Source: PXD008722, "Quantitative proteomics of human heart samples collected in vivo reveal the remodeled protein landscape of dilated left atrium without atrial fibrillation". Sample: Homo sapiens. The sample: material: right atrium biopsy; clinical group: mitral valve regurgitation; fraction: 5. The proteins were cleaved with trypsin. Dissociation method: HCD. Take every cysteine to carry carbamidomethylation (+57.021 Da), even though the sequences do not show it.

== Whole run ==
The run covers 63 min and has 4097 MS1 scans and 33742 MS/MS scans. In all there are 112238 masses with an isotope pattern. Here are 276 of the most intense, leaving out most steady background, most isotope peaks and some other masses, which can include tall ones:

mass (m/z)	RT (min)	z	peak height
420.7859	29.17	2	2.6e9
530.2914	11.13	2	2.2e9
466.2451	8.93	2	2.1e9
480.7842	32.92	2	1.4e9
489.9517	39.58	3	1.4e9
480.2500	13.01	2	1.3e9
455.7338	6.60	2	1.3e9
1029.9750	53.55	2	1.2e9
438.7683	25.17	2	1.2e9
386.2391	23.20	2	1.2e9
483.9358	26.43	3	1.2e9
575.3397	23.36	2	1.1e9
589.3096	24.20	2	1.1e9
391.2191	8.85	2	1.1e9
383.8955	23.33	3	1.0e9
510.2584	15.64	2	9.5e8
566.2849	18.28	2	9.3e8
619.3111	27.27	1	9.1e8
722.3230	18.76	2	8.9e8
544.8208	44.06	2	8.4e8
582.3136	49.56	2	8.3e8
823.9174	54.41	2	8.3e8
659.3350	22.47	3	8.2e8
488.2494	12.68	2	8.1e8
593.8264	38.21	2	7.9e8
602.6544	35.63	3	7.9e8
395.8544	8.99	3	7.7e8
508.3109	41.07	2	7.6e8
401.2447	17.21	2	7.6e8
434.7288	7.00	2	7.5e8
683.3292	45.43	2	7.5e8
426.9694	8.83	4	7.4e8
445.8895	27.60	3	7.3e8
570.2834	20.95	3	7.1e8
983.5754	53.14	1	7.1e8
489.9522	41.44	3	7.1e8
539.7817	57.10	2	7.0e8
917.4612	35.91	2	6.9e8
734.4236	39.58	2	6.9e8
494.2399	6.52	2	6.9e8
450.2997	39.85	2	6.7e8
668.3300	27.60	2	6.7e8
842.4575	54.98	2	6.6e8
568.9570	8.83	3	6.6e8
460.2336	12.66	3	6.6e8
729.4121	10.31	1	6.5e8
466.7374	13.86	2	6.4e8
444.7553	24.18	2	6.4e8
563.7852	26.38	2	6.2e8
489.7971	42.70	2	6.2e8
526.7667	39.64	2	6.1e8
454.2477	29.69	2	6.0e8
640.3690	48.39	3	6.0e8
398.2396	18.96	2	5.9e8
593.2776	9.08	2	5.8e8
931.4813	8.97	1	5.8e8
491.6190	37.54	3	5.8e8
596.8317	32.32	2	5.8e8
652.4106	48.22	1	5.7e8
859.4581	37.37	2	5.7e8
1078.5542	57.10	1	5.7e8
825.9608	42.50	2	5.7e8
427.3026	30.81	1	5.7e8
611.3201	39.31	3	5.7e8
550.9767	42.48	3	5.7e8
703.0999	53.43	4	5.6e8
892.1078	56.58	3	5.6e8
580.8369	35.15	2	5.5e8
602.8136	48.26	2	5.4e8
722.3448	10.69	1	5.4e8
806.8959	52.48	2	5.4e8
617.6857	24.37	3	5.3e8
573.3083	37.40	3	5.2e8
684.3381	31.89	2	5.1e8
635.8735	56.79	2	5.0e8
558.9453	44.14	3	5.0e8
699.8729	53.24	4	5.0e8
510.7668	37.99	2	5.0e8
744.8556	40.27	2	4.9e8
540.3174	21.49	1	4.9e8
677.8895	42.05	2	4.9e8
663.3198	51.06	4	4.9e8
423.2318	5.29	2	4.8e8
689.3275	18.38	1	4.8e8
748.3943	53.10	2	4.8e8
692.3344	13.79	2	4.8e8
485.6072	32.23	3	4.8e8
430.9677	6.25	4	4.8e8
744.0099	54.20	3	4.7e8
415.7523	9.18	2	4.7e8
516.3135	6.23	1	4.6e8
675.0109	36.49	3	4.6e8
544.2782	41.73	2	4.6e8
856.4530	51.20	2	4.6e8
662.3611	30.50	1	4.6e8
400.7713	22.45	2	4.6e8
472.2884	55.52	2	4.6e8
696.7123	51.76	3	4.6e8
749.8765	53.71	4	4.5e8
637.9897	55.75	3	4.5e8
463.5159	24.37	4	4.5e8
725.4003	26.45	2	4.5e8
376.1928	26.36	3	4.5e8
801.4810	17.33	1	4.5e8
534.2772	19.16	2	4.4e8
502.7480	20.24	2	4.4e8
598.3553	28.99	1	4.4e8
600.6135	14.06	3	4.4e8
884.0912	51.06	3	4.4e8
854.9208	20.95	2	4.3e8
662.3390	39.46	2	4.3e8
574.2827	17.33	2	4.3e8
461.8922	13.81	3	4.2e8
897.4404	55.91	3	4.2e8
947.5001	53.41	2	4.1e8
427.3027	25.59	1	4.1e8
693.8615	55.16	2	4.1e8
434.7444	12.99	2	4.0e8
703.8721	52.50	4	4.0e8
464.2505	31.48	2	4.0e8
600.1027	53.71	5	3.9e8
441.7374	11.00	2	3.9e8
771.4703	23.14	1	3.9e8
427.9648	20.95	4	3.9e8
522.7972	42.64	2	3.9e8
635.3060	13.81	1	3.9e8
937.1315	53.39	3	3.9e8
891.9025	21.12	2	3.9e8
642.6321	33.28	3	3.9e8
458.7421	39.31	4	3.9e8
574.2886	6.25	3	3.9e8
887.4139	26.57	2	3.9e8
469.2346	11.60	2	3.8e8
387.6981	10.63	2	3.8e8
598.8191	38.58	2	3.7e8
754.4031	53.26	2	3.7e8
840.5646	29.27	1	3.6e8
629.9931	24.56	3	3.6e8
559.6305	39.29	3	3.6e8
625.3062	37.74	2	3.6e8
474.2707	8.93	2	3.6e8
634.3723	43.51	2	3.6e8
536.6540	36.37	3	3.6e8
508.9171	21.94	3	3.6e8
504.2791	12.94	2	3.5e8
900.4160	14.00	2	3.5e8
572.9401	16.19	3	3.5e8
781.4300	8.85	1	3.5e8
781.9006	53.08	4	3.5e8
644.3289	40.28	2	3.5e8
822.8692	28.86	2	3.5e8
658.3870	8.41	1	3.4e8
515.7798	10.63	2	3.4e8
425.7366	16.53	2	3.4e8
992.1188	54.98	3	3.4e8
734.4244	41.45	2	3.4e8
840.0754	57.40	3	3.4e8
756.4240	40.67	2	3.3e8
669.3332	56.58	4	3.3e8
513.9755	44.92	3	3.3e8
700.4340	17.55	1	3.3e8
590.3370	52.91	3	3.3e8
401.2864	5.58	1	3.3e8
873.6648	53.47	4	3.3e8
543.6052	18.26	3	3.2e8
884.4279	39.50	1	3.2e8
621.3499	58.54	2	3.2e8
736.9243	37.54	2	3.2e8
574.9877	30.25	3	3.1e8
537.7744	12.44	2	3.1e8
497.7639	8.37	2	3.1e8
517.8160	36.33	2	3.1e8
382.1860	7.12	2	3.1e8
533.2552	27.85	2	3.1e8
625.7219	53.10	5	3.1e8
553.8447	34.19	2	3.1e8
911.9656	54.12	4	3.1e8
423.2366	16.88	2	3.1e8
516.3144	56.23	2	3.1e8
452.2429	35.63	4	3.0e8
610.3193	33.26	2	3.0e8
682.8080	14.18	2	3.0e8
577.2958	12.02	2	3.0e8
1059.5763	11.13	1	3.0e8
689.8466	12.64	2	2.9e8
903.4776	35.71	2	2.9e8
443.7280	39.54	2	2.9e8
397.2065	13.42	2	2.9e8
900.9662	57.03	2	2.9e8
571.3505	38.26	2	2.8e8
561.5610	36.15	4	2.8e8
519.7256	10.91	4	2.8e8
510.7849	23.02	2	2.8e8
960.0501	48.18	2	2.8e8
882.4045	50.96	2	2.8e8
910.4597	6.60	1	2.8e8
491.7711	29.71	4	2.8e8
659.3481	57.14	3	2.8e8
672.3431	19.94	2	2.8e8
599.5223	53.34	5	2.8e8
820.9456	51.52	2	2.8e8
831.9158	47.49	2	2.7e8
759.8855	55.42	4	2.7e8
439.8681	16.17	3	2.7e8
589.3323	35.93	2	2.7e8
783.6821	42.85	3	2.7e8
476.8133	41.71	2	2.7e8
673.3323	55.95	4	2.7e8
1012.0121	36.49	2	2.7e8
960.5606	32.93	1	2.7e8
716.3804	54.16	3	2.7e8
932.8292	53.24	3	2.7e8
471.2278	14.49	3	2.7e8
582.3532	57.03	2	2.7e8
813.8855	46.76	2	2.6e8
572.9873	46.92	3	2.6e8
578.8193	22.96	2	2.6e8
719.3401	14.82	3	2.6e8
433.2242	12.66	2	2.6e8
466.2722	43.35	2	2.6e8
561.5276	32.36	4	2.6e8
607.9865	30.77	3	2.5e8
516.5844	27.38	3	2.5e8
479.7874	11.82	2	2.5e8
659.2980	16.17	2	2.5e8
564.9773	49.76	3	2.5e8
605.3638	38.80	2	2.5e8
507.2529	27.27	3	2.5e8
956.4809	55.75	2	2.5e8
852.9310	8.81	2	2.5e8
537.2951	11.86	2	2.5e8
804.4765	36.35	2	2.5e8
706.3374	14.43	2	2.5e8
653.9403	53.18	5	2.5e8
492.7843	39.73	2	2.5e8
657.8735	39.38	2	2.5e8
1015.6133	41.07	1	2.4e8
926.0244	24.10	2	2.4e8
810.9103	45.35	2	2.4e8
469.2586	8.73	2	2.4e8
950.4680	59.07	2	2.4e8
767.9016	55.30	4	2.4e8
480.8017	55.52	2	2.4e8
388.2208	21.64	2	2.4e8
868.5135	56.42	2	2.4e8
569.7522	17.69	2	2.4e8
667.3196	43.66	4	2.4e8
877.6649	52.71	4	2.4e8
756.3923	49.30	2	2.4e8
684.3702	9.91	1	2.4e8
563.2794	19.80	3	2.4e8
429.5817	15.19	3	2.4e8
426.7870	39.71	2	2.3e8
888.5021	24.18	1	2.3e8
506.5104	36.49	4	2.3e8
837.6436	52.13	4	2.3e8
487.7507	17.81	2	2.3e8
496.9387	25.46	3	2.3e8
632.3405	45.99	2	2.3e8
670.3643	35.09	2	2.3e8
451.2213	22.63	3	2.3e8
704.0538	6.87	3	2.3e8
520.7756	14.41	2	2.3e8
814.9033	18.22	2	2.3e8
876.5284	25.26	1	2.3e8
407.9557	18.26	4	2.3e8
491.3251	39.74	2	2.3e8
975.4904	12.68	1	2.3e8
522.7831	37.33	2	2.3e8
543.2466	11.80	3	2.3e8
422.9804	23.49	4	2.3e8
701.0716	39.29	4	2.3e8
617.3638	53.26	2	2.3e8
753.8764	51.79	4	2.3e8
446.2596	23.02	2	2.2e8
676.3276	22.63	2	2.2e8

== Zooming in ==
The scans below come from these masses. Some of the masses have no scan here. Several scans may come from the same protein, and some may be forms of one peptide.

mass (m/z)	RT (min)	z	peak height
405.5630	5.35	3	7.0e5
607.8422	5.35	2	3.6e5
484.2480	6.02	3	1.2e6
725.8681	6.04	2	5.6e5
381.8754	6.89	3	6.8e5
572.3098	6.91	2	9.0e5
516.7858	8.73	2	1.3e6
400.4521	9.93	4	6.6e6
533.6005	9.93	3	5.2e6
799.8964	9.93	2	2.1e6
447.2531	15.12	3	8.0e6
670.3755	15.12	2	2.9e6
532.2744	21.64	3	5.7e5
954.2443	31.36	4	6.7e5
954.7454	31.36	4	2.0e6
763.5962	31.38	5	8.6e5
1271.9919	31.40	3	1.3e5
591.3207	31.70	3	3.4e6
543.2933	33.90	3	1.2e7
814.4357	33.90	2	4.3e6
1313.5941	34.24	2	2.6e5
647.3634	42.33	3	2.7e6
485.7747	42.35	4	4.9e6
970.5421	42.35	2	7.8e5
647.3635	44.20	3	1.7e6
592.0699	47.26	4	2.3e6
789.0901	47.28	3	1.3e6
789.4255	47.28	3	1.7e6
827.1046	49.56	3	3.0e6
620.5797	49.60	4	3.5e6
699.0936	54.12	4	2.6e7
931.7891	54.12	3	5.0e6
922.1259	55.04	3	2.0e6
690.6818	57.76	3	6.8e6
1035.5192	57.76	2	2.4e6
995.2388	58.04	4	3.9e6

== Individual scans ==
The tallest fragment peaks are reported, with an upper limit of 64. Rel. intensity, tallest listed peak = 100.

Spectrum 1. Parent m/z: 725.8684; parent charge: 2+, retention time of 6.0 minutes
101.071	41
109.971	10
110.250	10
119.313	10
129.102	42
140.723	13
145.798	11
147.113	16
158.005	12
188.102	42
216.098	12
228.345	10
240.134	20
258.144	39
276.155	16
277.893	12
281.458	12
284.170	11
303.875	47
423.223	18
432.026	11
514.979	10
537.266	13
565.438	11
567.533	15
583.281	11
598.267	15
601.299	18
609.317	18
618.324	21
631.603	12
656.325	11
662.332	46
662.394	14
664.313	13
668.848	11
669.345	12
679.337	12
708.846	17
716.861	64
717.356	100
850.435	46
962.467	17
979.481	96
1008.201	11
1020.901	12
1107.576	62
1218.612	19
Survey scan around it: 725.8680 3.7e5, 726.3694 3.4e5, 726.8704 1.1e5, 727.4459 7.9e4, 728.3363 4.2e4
Fragment assignments: 101.071: imm. Q | 129.102: y1-H2O | 147.113: y1 | 188.102: a2 | 216.098: b2 | 258.144: y2-H2O | 276.155: y2 | 423.223: y3 | 537.266: y4 | 583.281: b5-H2O | 601.299: b5 | 609.317: y10-H2O++ | 618.324: y10++ | 668.848: y11++ | 669.345: y11++ M+1 | 716.861: prec-H2O++ | 717.356: prec-NH3++ | 850.435: y7 | 962.467: y8-NH3 | 979.481: y8 | 1107.576: y9 | 1218.612: y10-NH3
Shortlist:
1. NTQKEANKNFEK (near certain, 99%)

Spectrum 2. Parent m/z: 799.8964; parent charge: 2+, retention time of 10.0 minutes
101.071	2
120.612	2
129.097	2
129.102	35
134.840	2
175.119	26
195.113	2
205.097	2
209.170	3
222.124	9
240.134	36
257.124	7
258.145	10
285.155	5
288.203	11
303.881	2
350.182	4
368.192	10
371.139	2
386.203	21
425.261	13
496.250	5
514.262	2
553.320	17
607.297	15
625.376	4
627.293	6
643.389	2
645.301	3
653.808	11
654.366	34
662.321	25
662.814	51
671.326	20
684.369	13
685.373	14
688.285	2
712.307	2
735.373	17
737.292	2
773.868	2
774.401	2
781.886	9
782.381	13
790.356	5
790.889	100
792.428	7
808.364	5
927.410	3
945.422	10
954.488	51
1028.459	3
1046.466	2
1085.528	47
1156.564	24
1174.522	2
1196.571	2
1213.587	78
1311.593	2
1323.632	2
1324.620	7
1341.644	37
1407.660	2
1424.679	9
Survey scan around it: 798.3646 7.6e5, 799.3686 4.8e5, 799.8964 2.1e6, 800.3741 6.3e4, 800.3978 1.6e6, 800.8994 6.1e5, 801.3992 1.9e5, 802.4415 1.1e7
Fragment assignments: 101.071: imm. Q | 175.119: y1 | 240.134: b2-H2O | 257.124: int QGA | 258.145: b2 | 288.203: y2 | 368.192: b3-H2O | 386.203: b3 | 425.261: y3 | 496.250: b5-H2O | 514.262: b5 | 553.320: y4 | 607.297: y10++ | 627.293: b6-H2O | 645.301: b6 | 654.366: y5 | 662.321: y11-H2O++ | 662.814: y11-NH3++ | 671.326: y11++ | 735.373: y12++ | 774.401: y6-NH3 | 790.356: b7-H2O | 790.889: prec-H2O++ | 808.364: b7 | 927.410: b8-H2O | 945.422: b8 | 954.488: y7 | 1028.459: b9-H2O | 1046.466: b9 | 1085.528: y8 | 1156.564: y9 | 1174.522: b10 | 1196.571: y10-NH3 | 1213.587: y10 | 1311.593: b11 | 1323.632: y11-H2O | 1324.620: y11-NH3 | 1341.644: y11 | 1424.679: b12
Shortlist:
1. EKQGAMYHTQHLR (near certain, 99%)

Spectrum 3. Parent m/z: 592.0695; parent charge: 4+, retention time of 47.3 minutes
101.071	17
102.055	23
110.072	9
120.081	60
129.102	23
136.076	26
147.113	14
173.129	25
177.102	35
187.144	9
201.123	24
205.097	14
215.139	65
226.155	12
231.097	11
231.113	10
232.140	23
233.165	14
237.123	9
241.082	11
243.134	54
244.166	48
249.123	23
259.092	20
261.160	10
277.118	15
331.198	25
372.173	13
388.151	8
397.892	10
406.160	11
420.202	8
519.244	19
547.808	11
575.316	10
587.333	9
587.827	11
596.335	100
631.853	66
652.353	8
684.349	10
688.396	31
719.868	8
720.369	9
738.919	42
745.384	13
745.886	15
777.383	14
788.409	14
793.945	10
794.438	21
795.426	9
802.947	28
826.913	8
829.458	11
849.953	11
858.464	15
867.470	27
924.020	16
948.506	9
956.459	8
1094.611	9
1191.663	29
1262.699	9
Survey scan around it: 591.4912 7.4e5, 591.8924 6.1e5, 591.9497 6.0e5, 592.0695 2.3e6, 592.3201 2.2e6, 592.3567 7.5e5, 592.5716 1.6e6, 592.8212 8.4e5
Fragment assignments: 101.071: imm. Q | 102.055: imm. E | 110.072: imm. H | 120.081: imm. F | 129.102: y1-H2O | 136.076: imm. Y | 147.113: y1 | 173.129: int LS-CO | 201.123: int LS | 215.139: a2 | 226.155: y2-H2O | 231.097: int EE-CO | 233.165: int FL-CO | 241.082: int EE-H2O | 243.134: b2 | 244.166: y2 | 249.123: int EF-CO | 259.092: int EE | 261.160: int FL | 277.118: int EF | 331.198: y3 | 372.173: b3 | 388.151: int EEF-H2O | 397.892: y10+++ | 406.160: int EEF | 519.244: b4 | 547.808: y9++ | 587.333: y10-H2O++ | 587.827: y10-NH3++ | 596.335: y10++ | 631.853: y11++ | 688.396: y12++ | 738.919: y13++ | 793.945: y14-H2O++ | 794.438: y14-NH3++ | 802.947: y14++ | 858.464: y15-H2O++ | 867.470: y15++ | 924.020: y16++ | 1094.611: y9 | 1191.663: y10 | 1262.699: y11
Shortlist:
1. IEEFLEQTLAPPRYPHLSPK (near certain, 99%)

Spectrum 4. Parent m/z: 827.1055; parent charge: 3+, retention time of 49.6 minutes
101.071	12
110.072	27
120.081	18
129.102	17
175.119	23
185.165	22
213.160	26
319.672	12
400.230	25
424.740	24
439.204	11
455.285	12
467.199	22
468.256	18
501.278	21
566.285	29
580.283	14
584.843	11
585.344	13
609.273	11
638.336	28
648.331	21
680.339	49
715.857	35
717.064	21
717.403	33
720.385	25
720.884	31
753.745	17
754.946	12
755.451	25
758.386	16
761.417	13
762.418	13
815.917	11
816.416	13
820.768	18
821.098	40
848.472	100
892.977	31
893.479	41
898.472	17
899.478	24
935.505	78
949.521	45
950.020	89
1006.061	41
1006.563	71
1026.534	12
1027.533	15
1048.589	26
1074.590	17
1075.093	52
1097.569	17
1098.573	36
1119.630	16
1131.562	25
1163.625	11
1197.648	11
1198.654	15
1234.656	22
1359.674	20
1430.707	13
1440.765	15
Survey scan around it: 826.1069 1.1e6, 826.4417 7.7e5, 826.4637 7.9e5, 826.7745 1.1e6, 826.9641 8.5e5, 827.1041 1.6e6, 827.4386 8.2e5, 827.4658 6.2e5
Fragment assignments: 101.071: imm. Q | 110.072: imm. H | 120.081: imm. F | 175.119: y1 | 319.672: y5++ | 400.230: y3 | 424.740: y7++ | 468.256: y8++ | 501.278: y4 | 566.285: b10++ | 638.336: y5 | 680.339: b12++ | 715.857: b13++ | 717.403: b6 | 815.917: b15++ | 816.416: b15++ M+1 | 820.768: prec-H2O+++ | 821.098: prec-NH3+++ | 848.472: y7 | 935.505: y8 | 1048.589: y9 | 1119.630: y10 | 1131.562: b10 | 1234.656: y11 | 1359.674: b12 | 1430.707: b13
Shortlist:
1. RKGVEFPMADLDALSPIHTPQR selected as M+1 (near certain, 99%)

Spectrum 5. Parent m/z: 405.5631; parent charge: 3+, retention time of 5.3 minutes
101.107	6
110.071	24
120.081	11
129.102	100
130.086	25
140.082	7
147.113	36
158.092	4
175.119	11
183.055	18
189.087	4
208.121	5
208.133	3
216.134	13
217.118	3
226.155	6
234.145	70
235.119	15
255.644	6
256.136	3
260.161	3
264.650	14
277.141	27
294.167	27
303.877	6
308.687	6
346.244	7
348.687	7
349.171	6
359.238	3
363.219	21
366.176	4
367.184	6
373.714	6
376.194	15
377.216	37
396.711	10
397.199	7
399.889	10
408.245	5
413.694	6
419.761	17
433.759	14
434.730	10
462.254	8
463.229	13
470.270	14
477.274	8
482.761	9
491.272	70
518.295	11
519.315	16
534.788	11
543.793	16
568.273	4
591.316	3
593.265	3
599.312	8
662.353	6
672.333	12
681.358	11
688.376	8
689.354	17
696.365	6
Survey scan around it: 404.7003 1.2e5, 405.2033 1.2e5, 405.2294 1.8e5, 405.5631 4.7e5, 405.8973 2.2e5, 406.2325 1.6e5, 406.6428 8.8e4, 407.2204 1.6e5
Fragment assignments: 101.107: imm. K | 110.071: imm. H | 129.102: y1-H2O | 130.086: y1-NH3 | 147.113: y1 | 216.134: y2-H2O | 217.118: y2-NH3 | 226.155: int PK | 234.145: y2 | 235.119: int PH | 260.161: b4++ | 277.141: b2-NH3 | 294.167: b2 | 308.687: b5++ | 348.687: y6++ | 349.171: y3 | 366.176: int HLD | 377.216: b6++ | 399.889: prec-NH3+++ | 433.759: b7++ | 462.254: y4 | 463.229: int PHLD | 482.761: b8-NH3++ | 491.272: b8++ | 519.315: b4 | 534.788: b9++ | 599.312: y5 | 688.376: int PKPHLD | 696.365: y6
Shortlist:
1. HRPKPHLDSK (near certain, 99%)

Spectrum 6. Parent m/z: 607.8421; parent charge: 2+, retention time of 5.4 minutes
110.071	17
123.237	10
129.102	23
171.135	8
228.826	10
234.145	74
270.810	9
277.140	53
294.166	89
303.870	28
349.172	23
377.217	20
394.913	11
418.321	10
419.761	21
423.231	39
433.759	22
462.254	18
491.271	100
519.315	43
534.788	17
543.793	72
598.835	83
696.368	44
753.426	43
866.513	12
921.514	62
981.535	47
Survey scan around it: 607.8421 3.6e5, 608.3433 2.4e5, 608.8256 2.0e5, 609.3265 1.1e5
Same neutral mass as scan 5, in a different charge state and at about the same time. Recurring here: that scan's b6++, b7++, b8++, b9++, y2, y3, y4 and y6.
Fragment assignments: 110.071: imm. H | 129.102: y1-H2O | 234.145: y2 | 277.140: b2-NH3 | 294.166: b2 | 349.172: y3 | 377.217: b6++ | 433.759: b7++ | 462.254: y4 | 491.271: b8++ | 519.315: b4 | 534.788: b9++ | 598.835: prec-H2O++ | 696.368: y6 | 753.426: b6 | 866.513: b7 | 921.514: y8 | 981.535: b8
Shortlist:
1. HRPKPHLDSK (near certain, 99%)

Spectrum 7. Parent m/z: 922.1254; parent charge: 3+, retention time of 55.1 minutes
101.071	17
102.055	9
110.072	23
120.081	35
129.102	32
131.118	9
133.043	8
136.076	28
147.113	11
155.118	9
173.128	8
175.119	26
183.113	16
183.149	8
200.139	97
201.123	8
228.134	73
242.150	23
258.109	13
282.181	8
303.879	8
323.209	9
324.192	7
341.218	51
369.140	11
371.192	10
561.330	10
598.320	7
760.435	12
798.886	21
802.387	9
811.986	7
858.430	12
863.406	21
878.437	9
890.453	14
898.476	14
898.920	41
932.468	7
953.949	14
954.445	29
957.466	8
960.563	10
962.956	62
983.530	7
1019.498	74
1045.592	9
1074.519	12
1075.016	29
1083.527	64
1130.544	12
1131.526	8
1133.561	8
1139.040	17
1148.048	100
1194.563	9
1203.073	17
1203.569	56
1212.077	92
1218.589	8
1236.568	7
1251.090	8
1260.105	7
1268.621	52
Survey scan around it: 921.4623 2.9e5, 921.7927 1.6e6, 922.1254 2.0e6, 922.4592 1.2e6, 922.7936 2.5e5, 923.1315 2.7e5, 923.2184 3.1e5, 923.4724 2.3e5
Fragment assignments: no assignments
Shortlist: no confident match

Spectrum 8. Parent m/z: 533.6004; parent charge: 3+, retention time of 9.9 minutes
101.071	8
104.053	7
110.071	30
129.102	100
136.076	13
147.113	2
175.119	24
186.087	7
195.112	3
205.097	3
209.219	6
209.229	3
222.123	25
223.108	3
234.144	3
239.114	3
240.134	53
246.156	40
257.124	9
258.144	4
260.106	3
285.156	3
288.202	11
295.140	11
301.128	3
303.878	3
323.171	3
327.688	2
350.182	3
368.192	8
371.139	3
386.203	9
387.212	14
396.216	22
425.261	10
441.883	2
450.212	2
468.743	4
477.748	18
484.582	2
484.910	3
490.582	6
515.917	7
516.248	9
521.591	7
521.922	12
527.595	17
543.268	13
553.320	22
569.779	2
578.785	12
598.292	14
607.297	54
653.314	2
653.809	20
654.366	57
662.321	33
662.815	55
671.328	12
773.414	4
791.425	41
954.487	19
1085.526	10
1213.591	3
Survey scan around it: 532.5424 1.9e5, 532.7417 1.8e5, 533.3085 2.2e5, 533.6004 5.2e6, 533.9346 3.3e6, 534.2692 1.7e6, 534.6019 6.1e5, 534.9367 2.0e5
The same neutral mass as scan 2, in a different charge state and at about the same time. Shared peaks include scan 2's y3, y4, y5, y7, y8, y10, y10++ and y11++.
Fragment assignments: 101.071: imm. Q | 104.053: imm. M | 110.071: imm. H | 136.076: imm. Y | 175.119: y1 | 186.087: int QG | 239.114: int HT | 240.134: b2-H2O | 257.124: int QGA | 258.144: b2 | 260.106: int GAM | 288.202: y2 | 301.128: int YH | 327.688: y5++ | 368.192: b3-H2O | 386.203: b3 | 387.212: y6-H2O++ | 396.216: y6++ | 425.261: y3 | 468.743: y7-H2O++ | 477.748: y7++ | 490.582: y12+++ | 527.595: prec-H2O+++ | 543.268: y8++ | 553.320: y4 | 569.779: y9-H2O++ | 578.785: y9++ | 598.292: y10-H2O++ | 607.297: y10++ | 654.366: y5 | 662.321: y11-H2O++ | 662.815: y11-NH3++ | 671.328: y11++ | 773.414: y6-H2O | 791.425: y6 | 954.487: y7 | 1085.526: y8 | 1213.591: y10
Shortlist:
1. EKQGAMYHTQHLR (near certain, 99%)

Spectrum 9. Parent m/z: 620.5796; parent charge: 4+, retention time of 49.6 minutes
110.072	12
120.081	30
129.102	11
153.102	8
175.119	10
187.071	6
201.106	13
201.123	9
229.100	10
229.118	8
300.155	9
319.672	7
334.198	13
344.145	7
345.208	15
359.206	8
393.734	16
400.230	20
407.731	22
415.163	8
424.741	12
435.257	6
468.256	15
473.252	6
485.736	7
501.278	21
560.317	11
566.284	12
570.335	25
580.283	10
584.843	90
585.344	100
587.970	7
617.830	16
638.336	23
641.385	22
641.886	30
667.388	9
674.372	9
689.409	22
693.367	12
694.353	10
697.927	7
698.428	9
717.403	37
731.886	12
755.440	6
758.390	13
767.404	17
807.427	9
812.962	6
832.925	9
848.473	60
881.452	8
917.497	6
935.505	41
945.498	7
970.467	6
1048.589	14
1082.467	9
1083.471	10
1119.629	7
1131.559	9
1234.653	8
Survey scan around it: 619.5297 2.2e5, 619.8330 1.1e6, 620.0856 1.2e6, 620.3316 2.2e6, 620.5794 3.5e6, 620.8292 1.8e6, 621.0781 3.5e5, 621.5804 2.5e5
Fragment assignments: 110.072: imm. H | 120.081: imm. F | 175.119: y1 | 187.071: int AD | 201.106: int PM-CO | 201.123: int LS | 229.100: int PM | 229.118: int VE | 300.155: int ADL | 319.672: y5++ | 344.145: int DLD | 359.206: b6++ | 400.230: y3 | 407.731: b7++ | 415.163: int PMAD | 424.741: y7++ | 468.256: y8++ | 473.252: b8++ | 501.278: y4 | 560.317: y10++ | 566.284: b10++ | 570.335: b5 | 587.970: y16+++ | 617.830: y11++ | 638.336: y5 | 674.372: y12++ | 689.409: a6 | 717.403: b6 | 731.886: y13++ | 767.404: y14++ | 832.925: y15++ | 848.473: y7 | 881.452: y16++ | 917.497: y8-H2O | 935.505: y8 | 945.498: b8 | 1048.589: y9 | 1119.629: y10 | 1131.559: b10 | 1234.653: y11
Shortlist:
1. RKGVEFPMADLDALSPIHTPQR selected as M+1 (near certain, 99%)

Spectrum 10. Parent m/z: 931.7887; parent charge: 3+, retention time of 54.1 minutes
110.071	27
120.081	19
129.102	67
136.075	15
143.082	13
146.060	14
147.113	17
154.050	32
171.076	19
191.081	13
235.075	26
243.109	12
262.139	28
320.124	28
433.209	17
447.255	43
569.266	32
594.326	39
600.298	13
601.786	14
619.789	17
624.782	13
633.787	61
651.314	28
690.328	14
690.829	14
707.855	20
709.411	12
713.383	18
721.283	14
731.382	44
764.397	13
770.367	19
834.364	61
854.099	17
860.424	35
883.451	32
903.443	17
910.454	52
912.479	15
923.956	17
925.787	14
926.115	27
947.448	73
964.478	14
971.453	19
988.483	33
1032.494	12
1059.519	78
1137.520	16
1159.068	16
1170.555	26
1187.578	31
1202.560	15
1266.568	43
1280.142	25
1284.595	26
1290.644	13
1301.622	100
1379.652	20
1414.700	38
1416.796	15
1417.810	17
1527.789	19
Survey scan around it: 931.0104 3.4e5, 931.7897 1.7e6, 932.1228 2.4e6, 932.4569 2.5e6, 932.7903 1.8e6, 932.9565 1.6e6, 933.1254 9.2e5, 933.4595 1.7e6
Fragment assignments: 110.071: imm. H | 120.081: imm. F | 129.102: y1-H2O | 147.113: y1 | 171.076: b2-CH4SO | 235.075: b2 | 243.109: int NQ | 262.139: y2 | 320.124: int W[Trp->Kynurenin]E | 433.209: int IW[Trp->Kynurenin]E | 447.255: y4 | 569.266: b10++ | 594.326: y5 | 624.782: b11-H2O++ | 633.787: b11++ | 651.314: y11++ | 690.328: b12++ | 690.829: b12++ M+1 | 707.855: y12++ | 721.283: b7 | 731.382: y6 | 764.397: y13++ | 770.367: b8-CH4SO | 834.364: b8 | 860.424: y7 | 883.451: b9-CH4SO | 903.443: b16++ | 910.454: prec-CH4SO+++ | 923.956: y15++ | 925.787: prec-H2O+++ | 926.115: prec-NH3+++ | 947.448: b9 | 971.453: y8-NH3 | 988.483: y8 | 1059.519: y9 | 1137.520: b10 | 1159.068: y19++ | 1170.555: y10-NH3 | 1187.578: y10 | 1202.560: b21++ | 1266.568: b11 | 1280.142: y22++ | 1284.595: y11-NH3 | 1301.622: y11 | 1379.652: b12 | 1414.700: y12 | 1527.789: y13
Shortlist:
1. SM[Oxidation]GGKEDLIW[Trp->Kynurenin]ELLNQAQEHFGKDK (very likely, 90%)

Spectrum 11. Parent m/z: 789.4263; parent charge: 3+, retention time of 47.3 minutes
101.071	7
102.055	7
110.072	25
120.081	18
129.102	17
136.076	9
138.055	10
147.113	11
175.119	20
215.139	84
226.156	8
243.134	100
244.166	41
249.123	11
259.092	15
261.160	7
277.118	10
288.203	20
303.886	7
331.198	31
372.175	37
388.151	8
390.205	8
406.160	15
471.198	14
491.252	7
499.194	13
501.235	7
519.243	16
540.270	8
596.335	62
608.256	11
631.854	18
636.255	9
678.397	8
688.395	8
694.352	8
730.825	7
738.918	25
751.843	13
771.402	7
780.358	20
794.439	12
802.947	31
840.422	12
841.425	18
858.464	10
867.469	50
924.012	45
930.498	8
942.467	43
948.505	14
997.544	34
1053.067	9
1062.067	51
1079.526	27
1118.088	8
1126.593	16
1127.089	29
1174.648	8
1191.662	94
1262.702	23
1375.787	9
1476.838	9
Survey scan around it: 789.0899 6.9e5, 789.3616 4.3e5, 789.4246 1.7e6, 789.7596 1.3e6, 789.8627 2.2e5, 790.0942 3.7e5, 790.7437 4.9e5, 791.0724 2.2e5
Fragment assignments: 101.071: imm. Q | 102.055: imm. E | 110.072: imm. H | 120.081: imm. F | 129.102: y1-H2O | 136.076: imm. Y | 147.113: y1 | 215.139: a2 | 226.156: y2-H2O | 243.134: b2 | 244.166: y2 | 249.123: int EF-CO | 259.092: int EE | 261.160: int FL | 277.118: int EF | 331.198: y3 | 372.175: b3 | 388.151: int EEF-H2O | 390.205: int EFL | 406.160: int EEF | 491.252: a4 | 501.235: b4-H2O | 519.243: b4 | 596.335: y10++ | 631.854: y11++ | 678.397: y6 | 688.395: y12++ | 738.918: y13++ | 794.439: y14-NH3++ | 802.947: y14++ | 858.464: y15-H2O++ | 867.469: y15++ | 924.012: y16++ | 1053.067: y18-H2O++ | 1062.067: y18++ | 1126.593: y19++ | 1127.089: y19++ M+1 | 1191.662: y10 | 1262.702: y11 | 1375.787: y12 | 1476.838: y13
Shortlist:
1. IEEFLEQTLAPPRYPHLSPK selected as M+1 (near certain, 99%)

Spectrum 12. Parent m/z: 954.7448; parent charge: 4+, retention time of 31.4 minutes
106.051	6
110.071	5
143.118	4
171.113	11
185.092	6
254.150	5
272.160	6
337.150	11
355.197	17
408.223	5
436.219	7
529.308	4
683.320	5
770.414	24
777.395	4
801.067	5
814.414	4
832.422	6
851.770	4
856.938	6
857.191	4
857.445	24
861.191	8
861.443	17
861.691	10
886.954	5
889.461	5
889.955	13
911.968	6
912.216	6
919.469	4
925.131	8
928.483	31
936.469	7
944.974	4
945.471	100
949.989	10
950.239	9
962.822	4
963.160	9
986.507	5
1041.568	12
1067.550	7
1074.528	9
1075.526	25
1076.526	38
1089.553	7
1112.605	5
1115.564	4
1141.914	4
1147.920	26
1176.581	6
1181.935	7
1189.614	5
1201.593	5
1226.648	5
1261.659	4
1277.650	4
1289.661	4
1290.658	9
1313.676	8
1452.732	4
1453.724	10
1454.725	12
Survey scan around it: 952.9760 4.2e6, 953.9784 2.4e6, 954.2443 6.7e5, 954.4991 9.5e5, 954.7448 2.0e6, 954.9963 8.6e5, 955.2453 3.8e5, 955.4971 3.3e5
Fragment assignments: 110.071: imm. H | 143.118: a2 | 171.113: b2 | 254.150: b3-H2O | 272.160: b3 | 355.197: b4-H2O | 529.308: y5 | 770.414: y8 | 851.770: y27+++ | 857.445: y9 | 889.955: y19++ | 925.131: b29+++ | 928.483: y10 | 949.989: prec-NH3++++ | 950.239: prec-NH3++++ M+1 | 962.822: b30+++ | 963.160: b30+++ M+1 | 986.507: b31+++ | 1041.568: y11 | 1067.550: y33+++ | 1112.605: y12 | 1115.564: y35+++ | 1147.920: y36+++ | 1226.648: y13 | 1261.659: b13 | 1313.676: y14
Shortlist:
1. VATTPGSPSLGRHPGAHQGNLASGLHSNAIASPGSPSLGR selected as M+2 (very likely, 85%)

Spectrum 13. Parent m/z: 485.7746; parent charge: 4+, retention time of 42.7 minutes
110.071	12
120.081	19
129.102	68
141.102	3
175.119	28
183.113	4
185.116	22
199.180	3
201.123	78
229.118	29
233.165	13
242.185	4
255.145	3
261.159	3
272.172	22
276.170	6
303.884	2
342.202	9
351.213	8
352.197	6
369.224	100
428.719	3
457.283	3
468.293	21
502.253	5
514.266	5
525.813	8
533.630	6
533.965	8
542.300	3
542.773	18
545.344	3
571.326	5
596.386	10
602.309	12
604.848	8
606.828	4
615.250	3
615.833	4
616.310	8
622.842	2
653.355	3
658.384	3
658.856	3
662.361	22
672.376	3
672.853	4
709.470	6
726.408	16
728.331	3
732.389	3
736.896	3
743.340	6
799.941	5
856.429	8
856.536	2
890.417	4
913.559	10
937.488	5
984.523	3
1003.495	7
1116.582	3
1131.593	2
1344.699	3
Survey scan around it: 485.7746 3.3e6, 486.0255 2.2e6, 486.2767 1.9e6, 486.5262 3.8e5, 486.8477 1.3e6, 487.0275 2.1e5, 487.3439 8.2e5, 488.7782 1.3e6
Fragment assignments: 110.071: imm. H | 120.081: imm. F | 175.119: y1 | 185.116: y3++ | 201.123: a2 | 229.118: b2 | 233.165: int LF-CO | 242.185: int LK | 255.145: y2-NH3 | 261.159: int LF | 272.172: y2 | 276.170: int FK | 342.202: b3 | 351.213: y3-H2O | 352.197: y3-NH3 | 369.224: y3 | 457.283: y8++ | 468.293: y4 | 514.266: b9++ | 525.813: y9++ | 533.630: y14+++ | 533.965: y14+++ M+1 | 542.773: b10++ | 571.326: y15+++ | 596.386: y5 | 604.848: y11++ | 616.310: b11++ | 653.355: y12-H2O++ | 662.361: y12++ | 672.853: b12++ | 709.470: y6 | 726.408: y13++ | 732.389: b6 | 736.896: b13++ | 799.941: y14++ | 856.536: y7 | 913.559: y8 | 1344.699: b12
Shortlist:
1. DLLFKDSAHGFLKVPPR (near certain, 99%)

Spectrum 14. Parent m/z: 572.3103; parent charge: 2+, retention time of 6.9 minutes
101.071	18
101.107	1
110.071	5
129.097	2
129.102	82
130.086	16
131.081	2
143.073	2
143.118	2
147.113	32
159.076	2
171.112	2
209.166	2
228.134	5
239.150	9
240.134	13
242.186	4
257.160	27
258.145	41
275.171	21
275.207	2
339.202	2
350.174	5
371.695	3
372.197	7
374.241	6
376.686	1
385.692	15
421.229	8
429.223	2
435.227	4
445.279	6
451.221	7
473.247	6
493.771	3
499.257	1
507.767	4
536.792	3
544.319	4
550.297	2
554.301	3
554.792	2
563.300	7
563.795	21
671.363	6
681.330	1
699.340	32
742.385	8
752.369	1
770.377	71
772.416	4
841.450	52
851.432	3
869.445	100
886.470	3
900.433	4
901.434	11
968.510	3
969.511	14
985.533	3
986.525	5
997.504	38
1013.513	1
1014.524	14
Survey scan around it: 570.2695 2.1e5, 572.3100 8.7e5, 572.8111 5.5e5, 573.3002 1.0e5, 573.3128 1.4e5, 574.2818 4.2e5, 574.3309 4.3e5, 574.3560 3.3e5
Fragment assignments: 101.071: imm. Q | 101.107: imm. K | 129.102: y1-H2O | 130.086: y1-NH3 | 131.081: a2 | 143.118: int AV-CO | 147.113: y1 | 159.076: b2 | 171.112: int AV | 228.134: int VQ | 257.160: y2-H2O | 258.145: y2-NH3 | 275.171: y2 | 350.174: b7++ | 372.197: b4 | 374.241: y3 | 376.686: b8-H2O++ | 385.692: b8++ | 435.227: b9++ | 445.279: y4 | 473.247: b5 | 499.257: b10++ | 536.792: y10++ | 563.300: prec-H2O++ | 563.795: prec-NH3++ | 671.363: y6 | 681.330: b7-H2O | 699.340: b7 | 742.385: a8 | 752.369: b8-H2O | 770.377: b8 | 772.416: y7 | 841.450: a9 | 851.432: b9-H2O | 869.445: b9 | 968.510: y9-NH3 | 969.511: a10 | 985.533: y9 | 997.504: b10
Shortlist:
1. ASGRTPEAVQK (near certain, 99%)

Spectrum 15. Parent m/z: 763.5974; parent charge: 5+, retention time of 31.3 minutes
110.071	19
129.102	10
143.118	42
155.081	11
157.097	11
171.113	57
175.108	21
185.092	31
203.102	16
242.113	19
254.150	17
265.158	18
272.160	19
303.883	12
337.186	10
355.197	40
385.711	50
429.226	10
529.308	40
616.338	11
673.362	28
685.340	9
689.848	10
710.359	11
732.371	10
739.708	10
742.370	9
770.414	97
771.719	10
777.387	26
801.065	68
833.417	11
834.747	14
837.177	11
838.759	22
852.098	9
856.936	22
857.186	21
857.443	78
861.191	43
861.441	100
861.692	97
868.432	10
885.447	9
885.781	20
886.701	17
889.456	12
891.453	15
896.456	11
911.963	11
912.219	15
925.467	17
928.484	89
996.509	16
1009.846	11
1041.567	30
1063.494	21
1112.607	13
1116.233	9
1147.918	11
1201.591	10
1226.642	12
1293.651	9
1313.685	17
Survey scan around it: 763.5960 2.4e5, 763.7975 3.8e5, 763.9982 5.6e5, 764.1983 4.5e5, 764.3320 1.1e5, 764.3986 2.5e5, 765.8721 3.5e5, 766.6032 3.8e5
Fragment assignments: 110.071: imm. H | 143.118: a2 | 155.081: int PG | 157.097: int SP-CO | 171.113: b2 | 175.108: int TT-CO | 185.092: int SP | 203.102: int TT | 242.113: int PGS | 254.150: b3-H2O | 265.158: y5++ | 272.160: b3 | 337.186: y7++ | 355.197: b4-H2O | 385.711: y8++ | 429.226: y9++ | 529.308: y5 | 616.338: y6 | 673.362: y7 | 770.414: y8 | 857.443: y9 | 928.484: y10 | 1041.567: y11 | 1112.607: y12 | 1147.918: y36+++ | 1226.642: y13 | 1313.685: y14
Shortlist:
1. VATTPGSPSLGRHPGAHQGNLASGLHSNAIASPGSPSLGR (very likely, 90%)

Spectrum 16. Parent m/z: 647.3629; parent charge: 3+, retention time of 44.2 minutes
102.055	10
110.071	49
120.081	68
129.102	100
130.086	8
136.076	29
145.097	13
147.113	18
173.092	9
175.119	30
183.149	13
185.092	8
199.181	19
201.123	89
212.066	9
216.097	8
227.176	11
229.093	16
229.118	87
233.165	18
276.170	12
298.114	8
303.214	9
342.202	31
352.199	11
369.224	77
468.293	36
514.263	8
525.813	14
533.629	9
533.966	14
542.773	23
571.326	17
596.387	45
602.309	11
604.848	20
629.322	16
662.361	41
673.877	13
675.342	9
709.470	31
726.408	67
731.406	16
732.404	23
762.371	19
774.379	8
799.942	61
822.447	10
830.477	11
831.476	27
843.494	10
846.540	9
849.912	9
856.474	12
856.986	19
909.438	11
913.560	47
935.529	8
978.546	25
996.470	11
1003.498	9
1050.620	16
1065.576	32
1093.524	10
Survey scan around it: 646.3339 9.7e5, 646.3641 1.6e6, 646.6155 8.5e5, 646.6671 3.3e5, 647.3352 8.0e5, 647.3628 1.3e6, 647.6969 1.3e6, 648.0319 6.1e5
The same neutral mass as scan 13, in a different charge state. Recurring here: scan 13's y8, y9++, y11++, y12++, y13++, y14++, y14+++ and y15+++.
Fragment assignments: 110.071: imm. H | 120.081: imm. F | 175.119: y1 | 199.181: int LL-CO | 201.123: a2 | 227.176: int LL | 229.118: b2 | 276.170: int FK | 342.202: b3 | 352.199: y3-NH3 | 369.224: y3 | 468.293: y4 | 514.263: b9++ | 525.813: y9++ | 533.629: y14+++ | 533.966: y14+++ M+1 | 542.773: b10++ | 571.326: y15+++ | 596.387: y5 | 604.848: y11++ | 662.361: y12++ | 709.470: y6 | 726.408: y13++ | 799.942: y14++ | 913.560: y8 | 1050.620: y9
Shortlist:
1. DLLFKDSAHGFLKVPPR (near certain, 99%)

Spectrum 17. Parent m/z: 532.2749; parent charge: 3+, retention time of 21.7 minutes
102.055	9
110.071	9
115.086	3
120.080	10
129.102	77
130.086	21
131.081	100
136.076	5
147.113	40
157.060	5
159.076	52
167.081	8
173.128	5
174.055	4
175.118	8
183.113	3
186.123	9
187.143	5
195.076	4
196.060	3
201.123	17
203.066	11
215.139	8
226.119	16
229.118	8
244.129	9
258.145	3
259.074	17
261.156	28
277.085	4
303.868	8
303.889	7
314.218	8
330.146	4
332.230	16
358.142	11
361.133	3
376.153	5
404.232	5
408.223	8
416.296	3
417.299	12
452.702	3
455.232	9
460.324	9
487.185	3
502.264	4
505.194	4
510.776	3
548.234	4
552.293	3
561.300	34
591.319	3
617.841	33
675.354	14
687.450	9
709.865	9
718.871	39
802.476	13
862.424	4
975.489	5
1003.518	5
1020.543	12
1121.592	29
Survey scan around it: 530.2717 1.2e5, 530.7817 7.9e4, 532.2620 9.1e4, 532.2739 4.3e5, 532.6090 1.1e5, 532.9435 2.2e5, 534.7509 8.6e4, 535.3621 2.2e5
Fragment assignments: 129.102: y1-H2O | 130.086: y1-NH3 | 131.081: a2 | 147.113: y1 | 159.076: b2 | 186.123: int KG | 187.143: int LT-CO | 201.123: int DL-CO | 203.066: int SD | 215.139: int LT | 229.118: int DL | 314.218: y3-H2O | 332.230: y3 | 361.133: b4 | 460.324: y4 | 502.264: y8-NH3++ | 510.776: y8++ | 548.234: int DLTW[Dioxidation] | 552.293: y9-H2O++ | 561.300: y9++ | 617.841: y10++ | 675.354: y11++ | 687.450: y6 | 709.865: y12-H2O++ | 718.871: y12++ | 802.476: y7 | 1003.518: y8-NH3 | 1020.543: y8 | 1121.592: y9
Shortlist:
1. SASDLTW[Dioxidation]DNLKGKK (very likely, 90%)

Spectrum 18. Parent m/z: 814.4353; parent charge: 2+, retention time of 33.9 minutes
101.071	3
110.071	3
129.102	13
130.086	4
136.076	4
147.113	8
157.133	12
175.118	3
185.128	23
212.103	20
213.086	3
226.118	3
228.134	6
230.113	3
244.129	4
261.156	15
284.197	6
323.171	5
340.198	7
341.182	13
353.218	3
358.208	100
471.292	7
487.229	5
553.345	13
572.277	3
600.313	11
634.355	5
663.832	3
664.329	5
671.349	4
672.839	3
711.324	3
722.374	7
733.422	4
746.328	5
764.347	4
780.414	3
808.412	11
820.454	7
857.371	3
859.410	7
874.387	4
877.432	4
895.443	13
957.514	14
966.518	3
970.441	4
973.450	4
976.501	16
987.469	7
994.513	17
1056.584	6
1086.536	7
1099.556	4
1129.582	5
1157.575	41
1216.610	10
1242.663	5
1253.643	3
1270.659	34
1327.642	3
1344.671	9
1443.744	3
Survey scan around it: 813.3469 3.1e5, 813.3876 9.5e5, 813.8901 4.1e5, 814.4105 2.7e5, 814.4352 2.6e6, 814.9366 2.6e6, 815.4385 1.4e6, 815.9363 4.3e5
Fragment assignments: 101.071: imm. Q | 110.071: imm. H | 129.102: y1-H2O | 130.086: y1-NH3 | 136.076: imm. Y | 147.113: y1 | 157.133: a2 | 185.128: b2 | 212.103: int PN | 228.134: int VQ | 244.129: y2-NH3 | 261.156: y2 | 284.197: b3 | 340.198: y3-H2O | 341.182: y3-NH3 | 358.208: y3 | 471.292: y4 | 487.229: int VQCV | 634.355: y5 | 663.832: y11-H2O++ | 664.329: y11-NH3++ | 671.349: b6 | 672.839: y11++ | 722.374: y12++ | 733.422: y6 | 780.414: a7 | 808.412: b7 | 820.454: y7 | 877.432: b8-H2O | 895.443: b8 | 957.514: y8 | 966.518: a9 | 976.501: b9-H2O | 994.513: b9 | 1056.584: y9 | 1129.582: a10 | 1157.575: b10 | 1216.610: y10 | 1242.663: a11 | 1253.643: b11-NH3 | 1270.659: b11 | 1327.642: y11-NH3 | 1344.671: y11 | 1443.744: y12
Shortlist:
1. ALVQCVHSVYIPNK (near certain, 99%)

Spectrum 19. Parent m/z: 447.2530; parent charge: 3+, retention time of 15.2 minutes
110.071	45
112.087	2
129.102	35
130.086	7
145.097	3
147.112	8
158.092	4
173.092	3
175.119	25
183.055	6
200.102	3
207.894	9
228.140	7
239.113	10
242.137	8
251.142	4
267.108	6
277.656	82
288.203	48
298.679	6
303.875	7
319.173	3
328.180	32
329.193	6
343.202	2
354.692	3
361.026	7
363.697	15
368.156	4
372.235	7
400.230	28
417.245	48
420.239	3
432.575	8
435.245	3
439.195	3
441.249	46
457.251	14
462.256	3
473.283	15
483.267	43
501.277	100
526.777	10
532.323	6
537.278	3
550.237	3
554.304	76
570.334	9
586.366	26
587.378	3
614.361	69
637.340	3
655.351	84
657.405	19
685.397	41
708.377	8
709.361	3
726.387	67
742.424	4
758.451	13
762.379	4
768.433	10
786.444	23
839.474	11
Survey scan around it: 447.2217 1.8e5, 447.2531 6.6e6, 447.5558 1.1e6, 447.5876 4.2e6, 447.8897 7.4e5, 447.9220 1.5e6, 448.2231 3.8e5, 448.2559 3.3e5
Fragment assignments: 110.071: imm. H | 112.087: imm. R-NH3 | 145.097: int TA-CO | 158.092: y1-NH3 | 173.092: int TA | 175.119: y1 | 239.113: int TH | 242.137: b5-H2O++ | 251.142: b5++ | 267.108: int HE | 277.656: y4++ | 288.203: y2 | 298.679: b6-H2O++ | 319.173: y5-H2O++ | 328.180: y5++ | 329.193: b3 | 343.202: b7++ | 354.692: y6-H2O++ | 363.697: y6++ | 368.156: int THE | 372.235: a4 | 400.230: b4 | 417.245: y3 | 420.239: y7++ | 439.195: int ATHE | 441.249: prec-H2O+++ | 462.256: b9++ | 473.283: a5 | 483.267: b5-H2O | 501.277: b5 | 526.777: b10++ | 537.278: y4-NH3 | 554.304: y4 | 586.366: a6 | 614.361: b6 | 637.340: y5-H2O | 655.351: y5 | 657.405: a7 | 685.397: b7 | 708.377: y6-H2O | 709.361: y6-NH3 | 726.387: y6 | 758.451: a8 | 768.433: b8-H2O | 786.444: b8 | 839.474: y7
Shortlist:
1. RTAATLATHELR (near certain, 99%)

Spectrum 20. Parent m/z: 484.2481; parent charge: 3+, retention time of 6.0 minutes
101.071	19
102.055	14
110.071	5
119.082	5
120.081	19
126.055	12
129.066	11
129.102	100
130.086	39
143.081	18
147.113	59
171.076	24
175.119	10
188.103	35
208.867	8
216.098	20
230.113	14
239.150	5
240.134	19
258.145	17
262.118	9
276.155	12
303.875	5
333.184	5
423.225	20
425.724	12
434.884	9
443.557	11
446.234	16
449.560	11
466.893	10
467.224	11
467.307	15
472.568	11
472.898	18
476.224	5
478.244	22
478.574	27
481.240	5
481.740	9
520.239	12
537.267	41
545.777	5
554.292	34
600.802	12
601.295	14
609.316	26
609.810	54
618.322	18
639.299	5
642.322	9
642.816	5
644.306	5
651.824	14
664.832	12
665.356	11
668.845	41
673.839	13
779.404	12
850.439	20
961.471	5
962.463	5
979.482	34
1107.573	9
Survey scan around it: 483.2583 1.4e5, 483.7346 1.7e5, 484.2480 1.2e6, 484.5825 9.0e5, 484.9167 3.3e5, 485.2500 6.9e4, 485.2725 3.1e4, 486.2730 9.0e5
The same neutral mass as scan 1, at another charge and at about the same time. Recurring here: that scan's y2, y3, y4, y7, y8, y9, y10++ and y11++.
Fragment assignments: 101.071: imm. Q | 102.055: imm. E | 120.081: imm. F | 129.102: y1-H2O | 130.086: y1-NH3 | 147.113: y1 | 188.103: a2 | 216.098: b2 | 230.113: int TQ | 258.145: y2-H2O | 262.118: int NF | 276.155: y2 | 333.184: y5++ | 423.225: y3 | 425.724: y7++ | 446.234: y11+++ | 478.244: prec-H2O+++ | 478.574: prec-NH3+++ | 481.240: y8-H2O++ | 520.239: y4-NH3 | 537.267: y4 | 545.777: y9-NH3++ | 554.292: y9++ | 601.295: b5 | 609.316: y10-H2O++ | 609.810: y10-NH3++ | 618.322: y10++ | 644.306: b11-NH3++ | 665.356: y5 | 668.845: y11++ | 779.404: y6 | 850.439: y7 | 961.471: y8-H2O | 962.463: y8-NH3 | 979.482: y8 | 1107.573: y9
Shortlist:
1. NTQKEANKNFEK (near certain, 99%)

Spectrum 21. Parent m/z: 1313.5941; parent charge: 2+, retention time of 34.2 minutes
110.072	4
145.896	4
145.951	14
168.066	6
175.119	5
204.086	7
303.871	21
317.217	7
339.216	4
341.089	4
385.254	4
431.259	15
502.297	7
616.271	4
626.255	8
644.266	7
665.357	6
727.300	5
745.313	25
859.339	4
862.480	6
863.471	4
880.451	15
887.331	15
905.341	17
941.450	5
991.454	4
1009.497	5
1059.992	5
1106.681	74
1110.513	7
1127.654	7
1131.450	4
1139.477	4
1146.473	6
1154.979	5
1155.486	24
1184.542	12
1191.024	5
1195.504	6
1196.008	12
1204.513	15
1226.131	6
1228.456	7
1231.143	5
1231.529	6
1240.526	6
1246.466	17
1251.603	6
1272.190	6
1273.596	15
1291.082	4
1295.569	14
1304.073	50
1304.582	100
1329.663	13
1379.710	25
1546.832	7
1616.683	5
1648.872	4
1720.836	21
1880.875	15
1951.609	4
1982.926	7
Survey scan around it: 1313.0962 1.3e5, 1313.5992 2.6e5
Fragment assignments: 110.072: imm. H | 317.217: y3 | 431.259: y4 | 502.297: y5 | 616.271: a5 | 626.255: b5-H2O | 644.266: b5 | 665.357: y6 | 727.300: b6-H2O | 745.313: b6 | 880.451: y8 | 887.331: b7-H2O | 905.341: b7 | 991.454: y17++ | 1009.497: y9 | 1059.992: y18++ | 1110.513: y19++ | 1131.450: b9 | 1146.473: b19-NH3++ | 1154.979: b19++ | 1155.486: b19++ M+1 | 1195.504: b20-H2O++ | 1196.008: b20-NH3++ | 1204.513: b20++ | 1228.456: b10-H2O | 1231.529: b21-NH3++ | 1246.466: b10 | 1251.603: y11 | 1304.073: prec-H2O++ | 1304.582: prec-NH3++ | 1379.710: y12 | 1616.683: b13 | 1720.836: y15 | 1880.875: y16
Shortlist:
1. EEFTHTCPEDKEIENTYANVAK selected as M+1 (near certain, 99%)

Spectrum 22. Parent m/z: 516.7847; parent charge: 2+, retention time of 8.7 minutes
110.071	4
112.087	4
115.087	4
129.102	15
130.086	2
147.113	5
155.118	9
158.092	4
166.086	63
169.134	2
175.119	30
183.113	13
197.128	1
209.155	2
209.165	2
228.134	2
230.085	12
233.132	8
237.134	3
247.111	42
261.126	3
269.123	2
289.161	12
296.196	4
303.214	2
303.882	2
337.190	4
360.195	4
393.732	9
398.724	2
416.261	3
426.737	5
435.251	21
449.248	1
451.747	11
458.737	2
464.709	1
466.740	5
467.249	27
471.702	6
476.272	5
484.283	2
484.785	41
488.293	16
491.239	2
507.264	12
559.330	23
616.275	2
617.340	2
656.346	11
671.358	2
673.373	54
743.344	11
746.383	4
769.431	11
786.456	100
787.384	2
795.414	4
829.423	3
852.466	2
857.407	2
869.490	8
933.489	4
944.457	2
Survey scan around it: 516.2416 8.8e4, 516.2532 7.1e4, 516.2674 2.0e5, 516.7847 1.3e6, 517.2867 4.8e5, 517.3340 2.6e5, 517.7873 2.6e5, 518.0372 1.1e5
Fragment assignments: 112.087: imm. R-NH3 | 158.092: y1-NH3 | 175.119: y1 | 183.113: b2-CH4SO | 228.134: int LN | 233.132: int M[Oxidation]L-CO | 247.111: b2 | 261.126: int M[Oxidation]L | 296.196: b3-CH4SO | 303.214: y2 | 337.190: y6++ | 360.195: b3 | 393.732: y7++ | 435.251: y8-CH4SO++ | 458.737: y8-NH3++ | 467.249: y8++ | 484.785: prec-CH4SO++ | 488.293: y4 | 559.330: y5 | 656.346: y6-NH3 | 673.373: y6 | 769.431: y7-NH3 | 786.456: y7 | 869.490: y8-CH4SO | 933.489: y8
Shortlist:
1. VM[Oxidation]LNAGQKR (near certain, 99%)

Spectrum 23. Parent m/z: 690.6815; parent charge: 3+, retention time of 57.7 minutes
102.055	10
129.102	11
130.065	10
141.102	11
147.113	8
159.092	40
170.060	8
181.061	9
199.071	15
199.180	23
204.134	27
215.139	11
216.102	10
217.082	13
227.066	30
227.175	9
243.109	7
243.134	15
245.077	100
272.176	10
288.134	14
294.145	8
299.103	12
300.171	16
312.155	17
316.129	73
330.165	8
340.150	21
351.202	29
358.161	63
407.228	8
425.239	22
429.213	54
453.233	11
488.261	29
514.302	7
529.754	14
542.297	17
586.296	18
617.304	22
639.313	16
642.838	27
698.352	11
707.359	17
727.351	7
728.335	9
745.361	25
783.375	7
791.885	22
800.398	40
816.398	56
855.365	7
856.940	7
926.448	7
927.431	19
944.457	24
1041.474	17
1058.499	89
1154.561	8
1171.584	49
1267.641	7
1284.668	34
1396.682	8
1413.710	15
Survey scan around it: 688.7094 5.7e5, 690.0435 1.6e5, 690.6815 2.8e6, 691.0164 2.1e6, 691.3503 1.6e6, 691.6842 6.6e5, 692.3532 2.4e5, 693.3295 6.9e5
Fragment assignments: 102.055: a1 | 129.102: y1-H2O | 147.113: y1 | 159.092: imm. W | 199.180: int LI-CO | 204.134: y2 | 215.139: int EL-CO | 217.082: a2 | 227.066: b2-H2O | 227.175: int LI | 243.109: int NQ | 243.134: int EL | 245.077: b2 | 272.176: int IW-CO | 288.134: int WE-CO | 300.171: int IW | 316.129: int WE | 330.165: a3 | 340.150: b3-H2O | 351.202: y3 | 358.161: b3 | 429.213: int IWE | 453.233: b4-H2O | 488.261: y4 | 529.754: y9++ | 542.297: int LIWE | 586.296: y10++ | 617.304: y5 | 639.313: b5-H2O | 642.838: y11++ | 698.352: y12-H2O++ | 707.359: y12++ | 727.351: y6-H2O | 728.335: y6-NH3 | 745.361: y6 | 791.885: y13-NH3++ | 800.398: y13++ | 816.398: y7 | 856.940: y14++ | 926.448: y8-H2O | 927.431: y8-NH3 | 944.457: y8 | 1041.474: y9-NH3 | 1058.499: y9 | 1154.561: y10-NH3 | 1171.584: y10 | 1267.641: y11-NH3 | 1284.668: y11 | 1396.682: y12-NH3 | 1413.710: y12
Shortlist:
1. EDLIWELLNQAQEHFGK (near certain, 99%)

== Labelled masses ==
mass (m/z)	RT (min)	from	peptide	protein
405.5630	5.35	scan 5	HRPKPHLDSK	SPATA20
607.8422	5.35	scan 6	HRPKPHLDSK	SPATA20
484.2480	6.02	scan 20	NTQKEANKNFEK	CLIC2
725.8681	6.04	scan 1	NTQKEANKNFEK	CLIC2
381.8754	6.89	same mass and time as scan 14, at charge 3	ASGRTPEAVQK	FASN
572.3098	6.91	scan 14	ASGRTPEAVQK	FASN
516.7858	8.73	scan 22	VM[Oxidation]LNAGQKR	TNS1
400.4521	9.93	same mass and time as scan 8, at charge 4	EKQGAMYHTQHLR	TNS1
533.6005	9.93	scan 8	EKQGAMYHTQHLR	TNS1
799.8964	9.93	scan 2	EKQGAMYHTQHLR	TNS1
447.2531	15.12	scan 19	RTAATLATHELR	LRRC47
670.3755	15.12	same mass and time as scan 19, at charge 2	RTAATLATHELR	LRRC47
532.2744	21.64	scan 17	SASDLTW[Dioxidation]DNLKGKK	TF
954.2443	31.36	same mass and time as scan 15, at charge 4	VATTPGSPSLGRHPGAHQGNLASGLHSNAIASPGSPSLGR	TNS1
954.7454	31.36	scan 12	VATTPGSPSLGRHPGAHQGNLASGLHSNAIASPGSPSLGR selected as M+2	TNS1
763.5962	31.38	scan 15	VATTPGSPSLGRHPGAHQGNLASGLHSNAIASPGSPSLGR	TNS1
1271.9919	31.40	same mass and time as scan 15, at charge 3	VATTPGSPSLGRHPGAHQGNLASGLHSNAIASPGSPSLGR	TNS1
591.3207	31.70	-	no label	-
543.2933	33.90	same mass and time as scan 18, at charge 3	ALVQCVHSVYIPNK	SPATA20
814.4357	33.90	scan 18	ALVQCVHSVYIPNK	SPATA20
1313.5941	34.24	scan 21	EEFTHTCPEDKEIENTYANVAK selected as M+1	CLIC2
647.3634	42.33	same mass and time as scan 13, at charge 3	DLLFKDSAHGFLKVPPR	TF
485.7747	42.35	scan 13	DLLFKDSAHGFLKVPPR	TF
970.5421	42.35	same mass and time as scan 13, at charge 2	DLLFKDSAHGFLKVPPR	TF
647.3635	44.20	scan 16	DLLFKDSAHGFLKVPPR	TF
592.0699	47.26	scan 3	IEEFLEQTLAPPRYPHLSPK	CLIC2
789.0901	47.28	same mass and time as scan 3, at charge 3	IEEFLEQTLAPPRYPHLSPK	CLIC2
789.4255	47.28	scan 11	IEEFLEQTLAPPRYPHLSPK selected as M+1	CLIC2
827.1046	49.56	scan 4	RKGVEFPMADLDALSPIHTPQR selected as M+1	TOM1L2
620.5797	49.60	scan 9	RKGVEFPMADLDALSPIHTPQR selected as M+1	TOM1L2
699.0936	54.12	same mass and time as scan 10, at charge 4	SM[Oxidation]GGKEDLIW[Trp->Kynurenin]ELLNQAQEHFGKDK	TF
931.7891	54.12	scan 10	SM[Oxidation]GGKEDLIW[Trp->Kynurenin]ELLNQAQEHFGKDK	TF
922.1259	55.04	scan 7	no label	-
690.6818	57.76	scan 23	EDLIWELLNQAQEHFGK	TF
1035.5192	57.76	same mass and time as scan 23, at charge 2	EDLIWELLNQAQEHFGK	TF
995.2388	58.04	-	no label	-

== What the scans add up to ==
- Scans 1, 3, 11, 20 and 21: 3 peptides of Chloride intracellular channel protein 2 (CLIC2, O15247). These scans cover residues 86-105, 126-137 and 223-244 of its 247 residues.
- Scans 2, 8, 12, 15 and 22: 3 peptides of Tensin-1 (TNS1, Q9HBL0). These scans cover residues 577-589, 1367-1406 and 1831-1839 of its 1839 residues.
- Scans 5, 6 and 18: 2 peptides of Spermatogenesis-associated protein 20 (SPATA20, Q8TB22). These scans cover residues 494-503 and 717-730 of its 786 residues.
- Scans 10, 13, 16, 17 and 23: 4 peptides of Serotransferrin (TF, P02787). These scans cover residues 274-297, 311-327 and 454-467 of its 698 residues.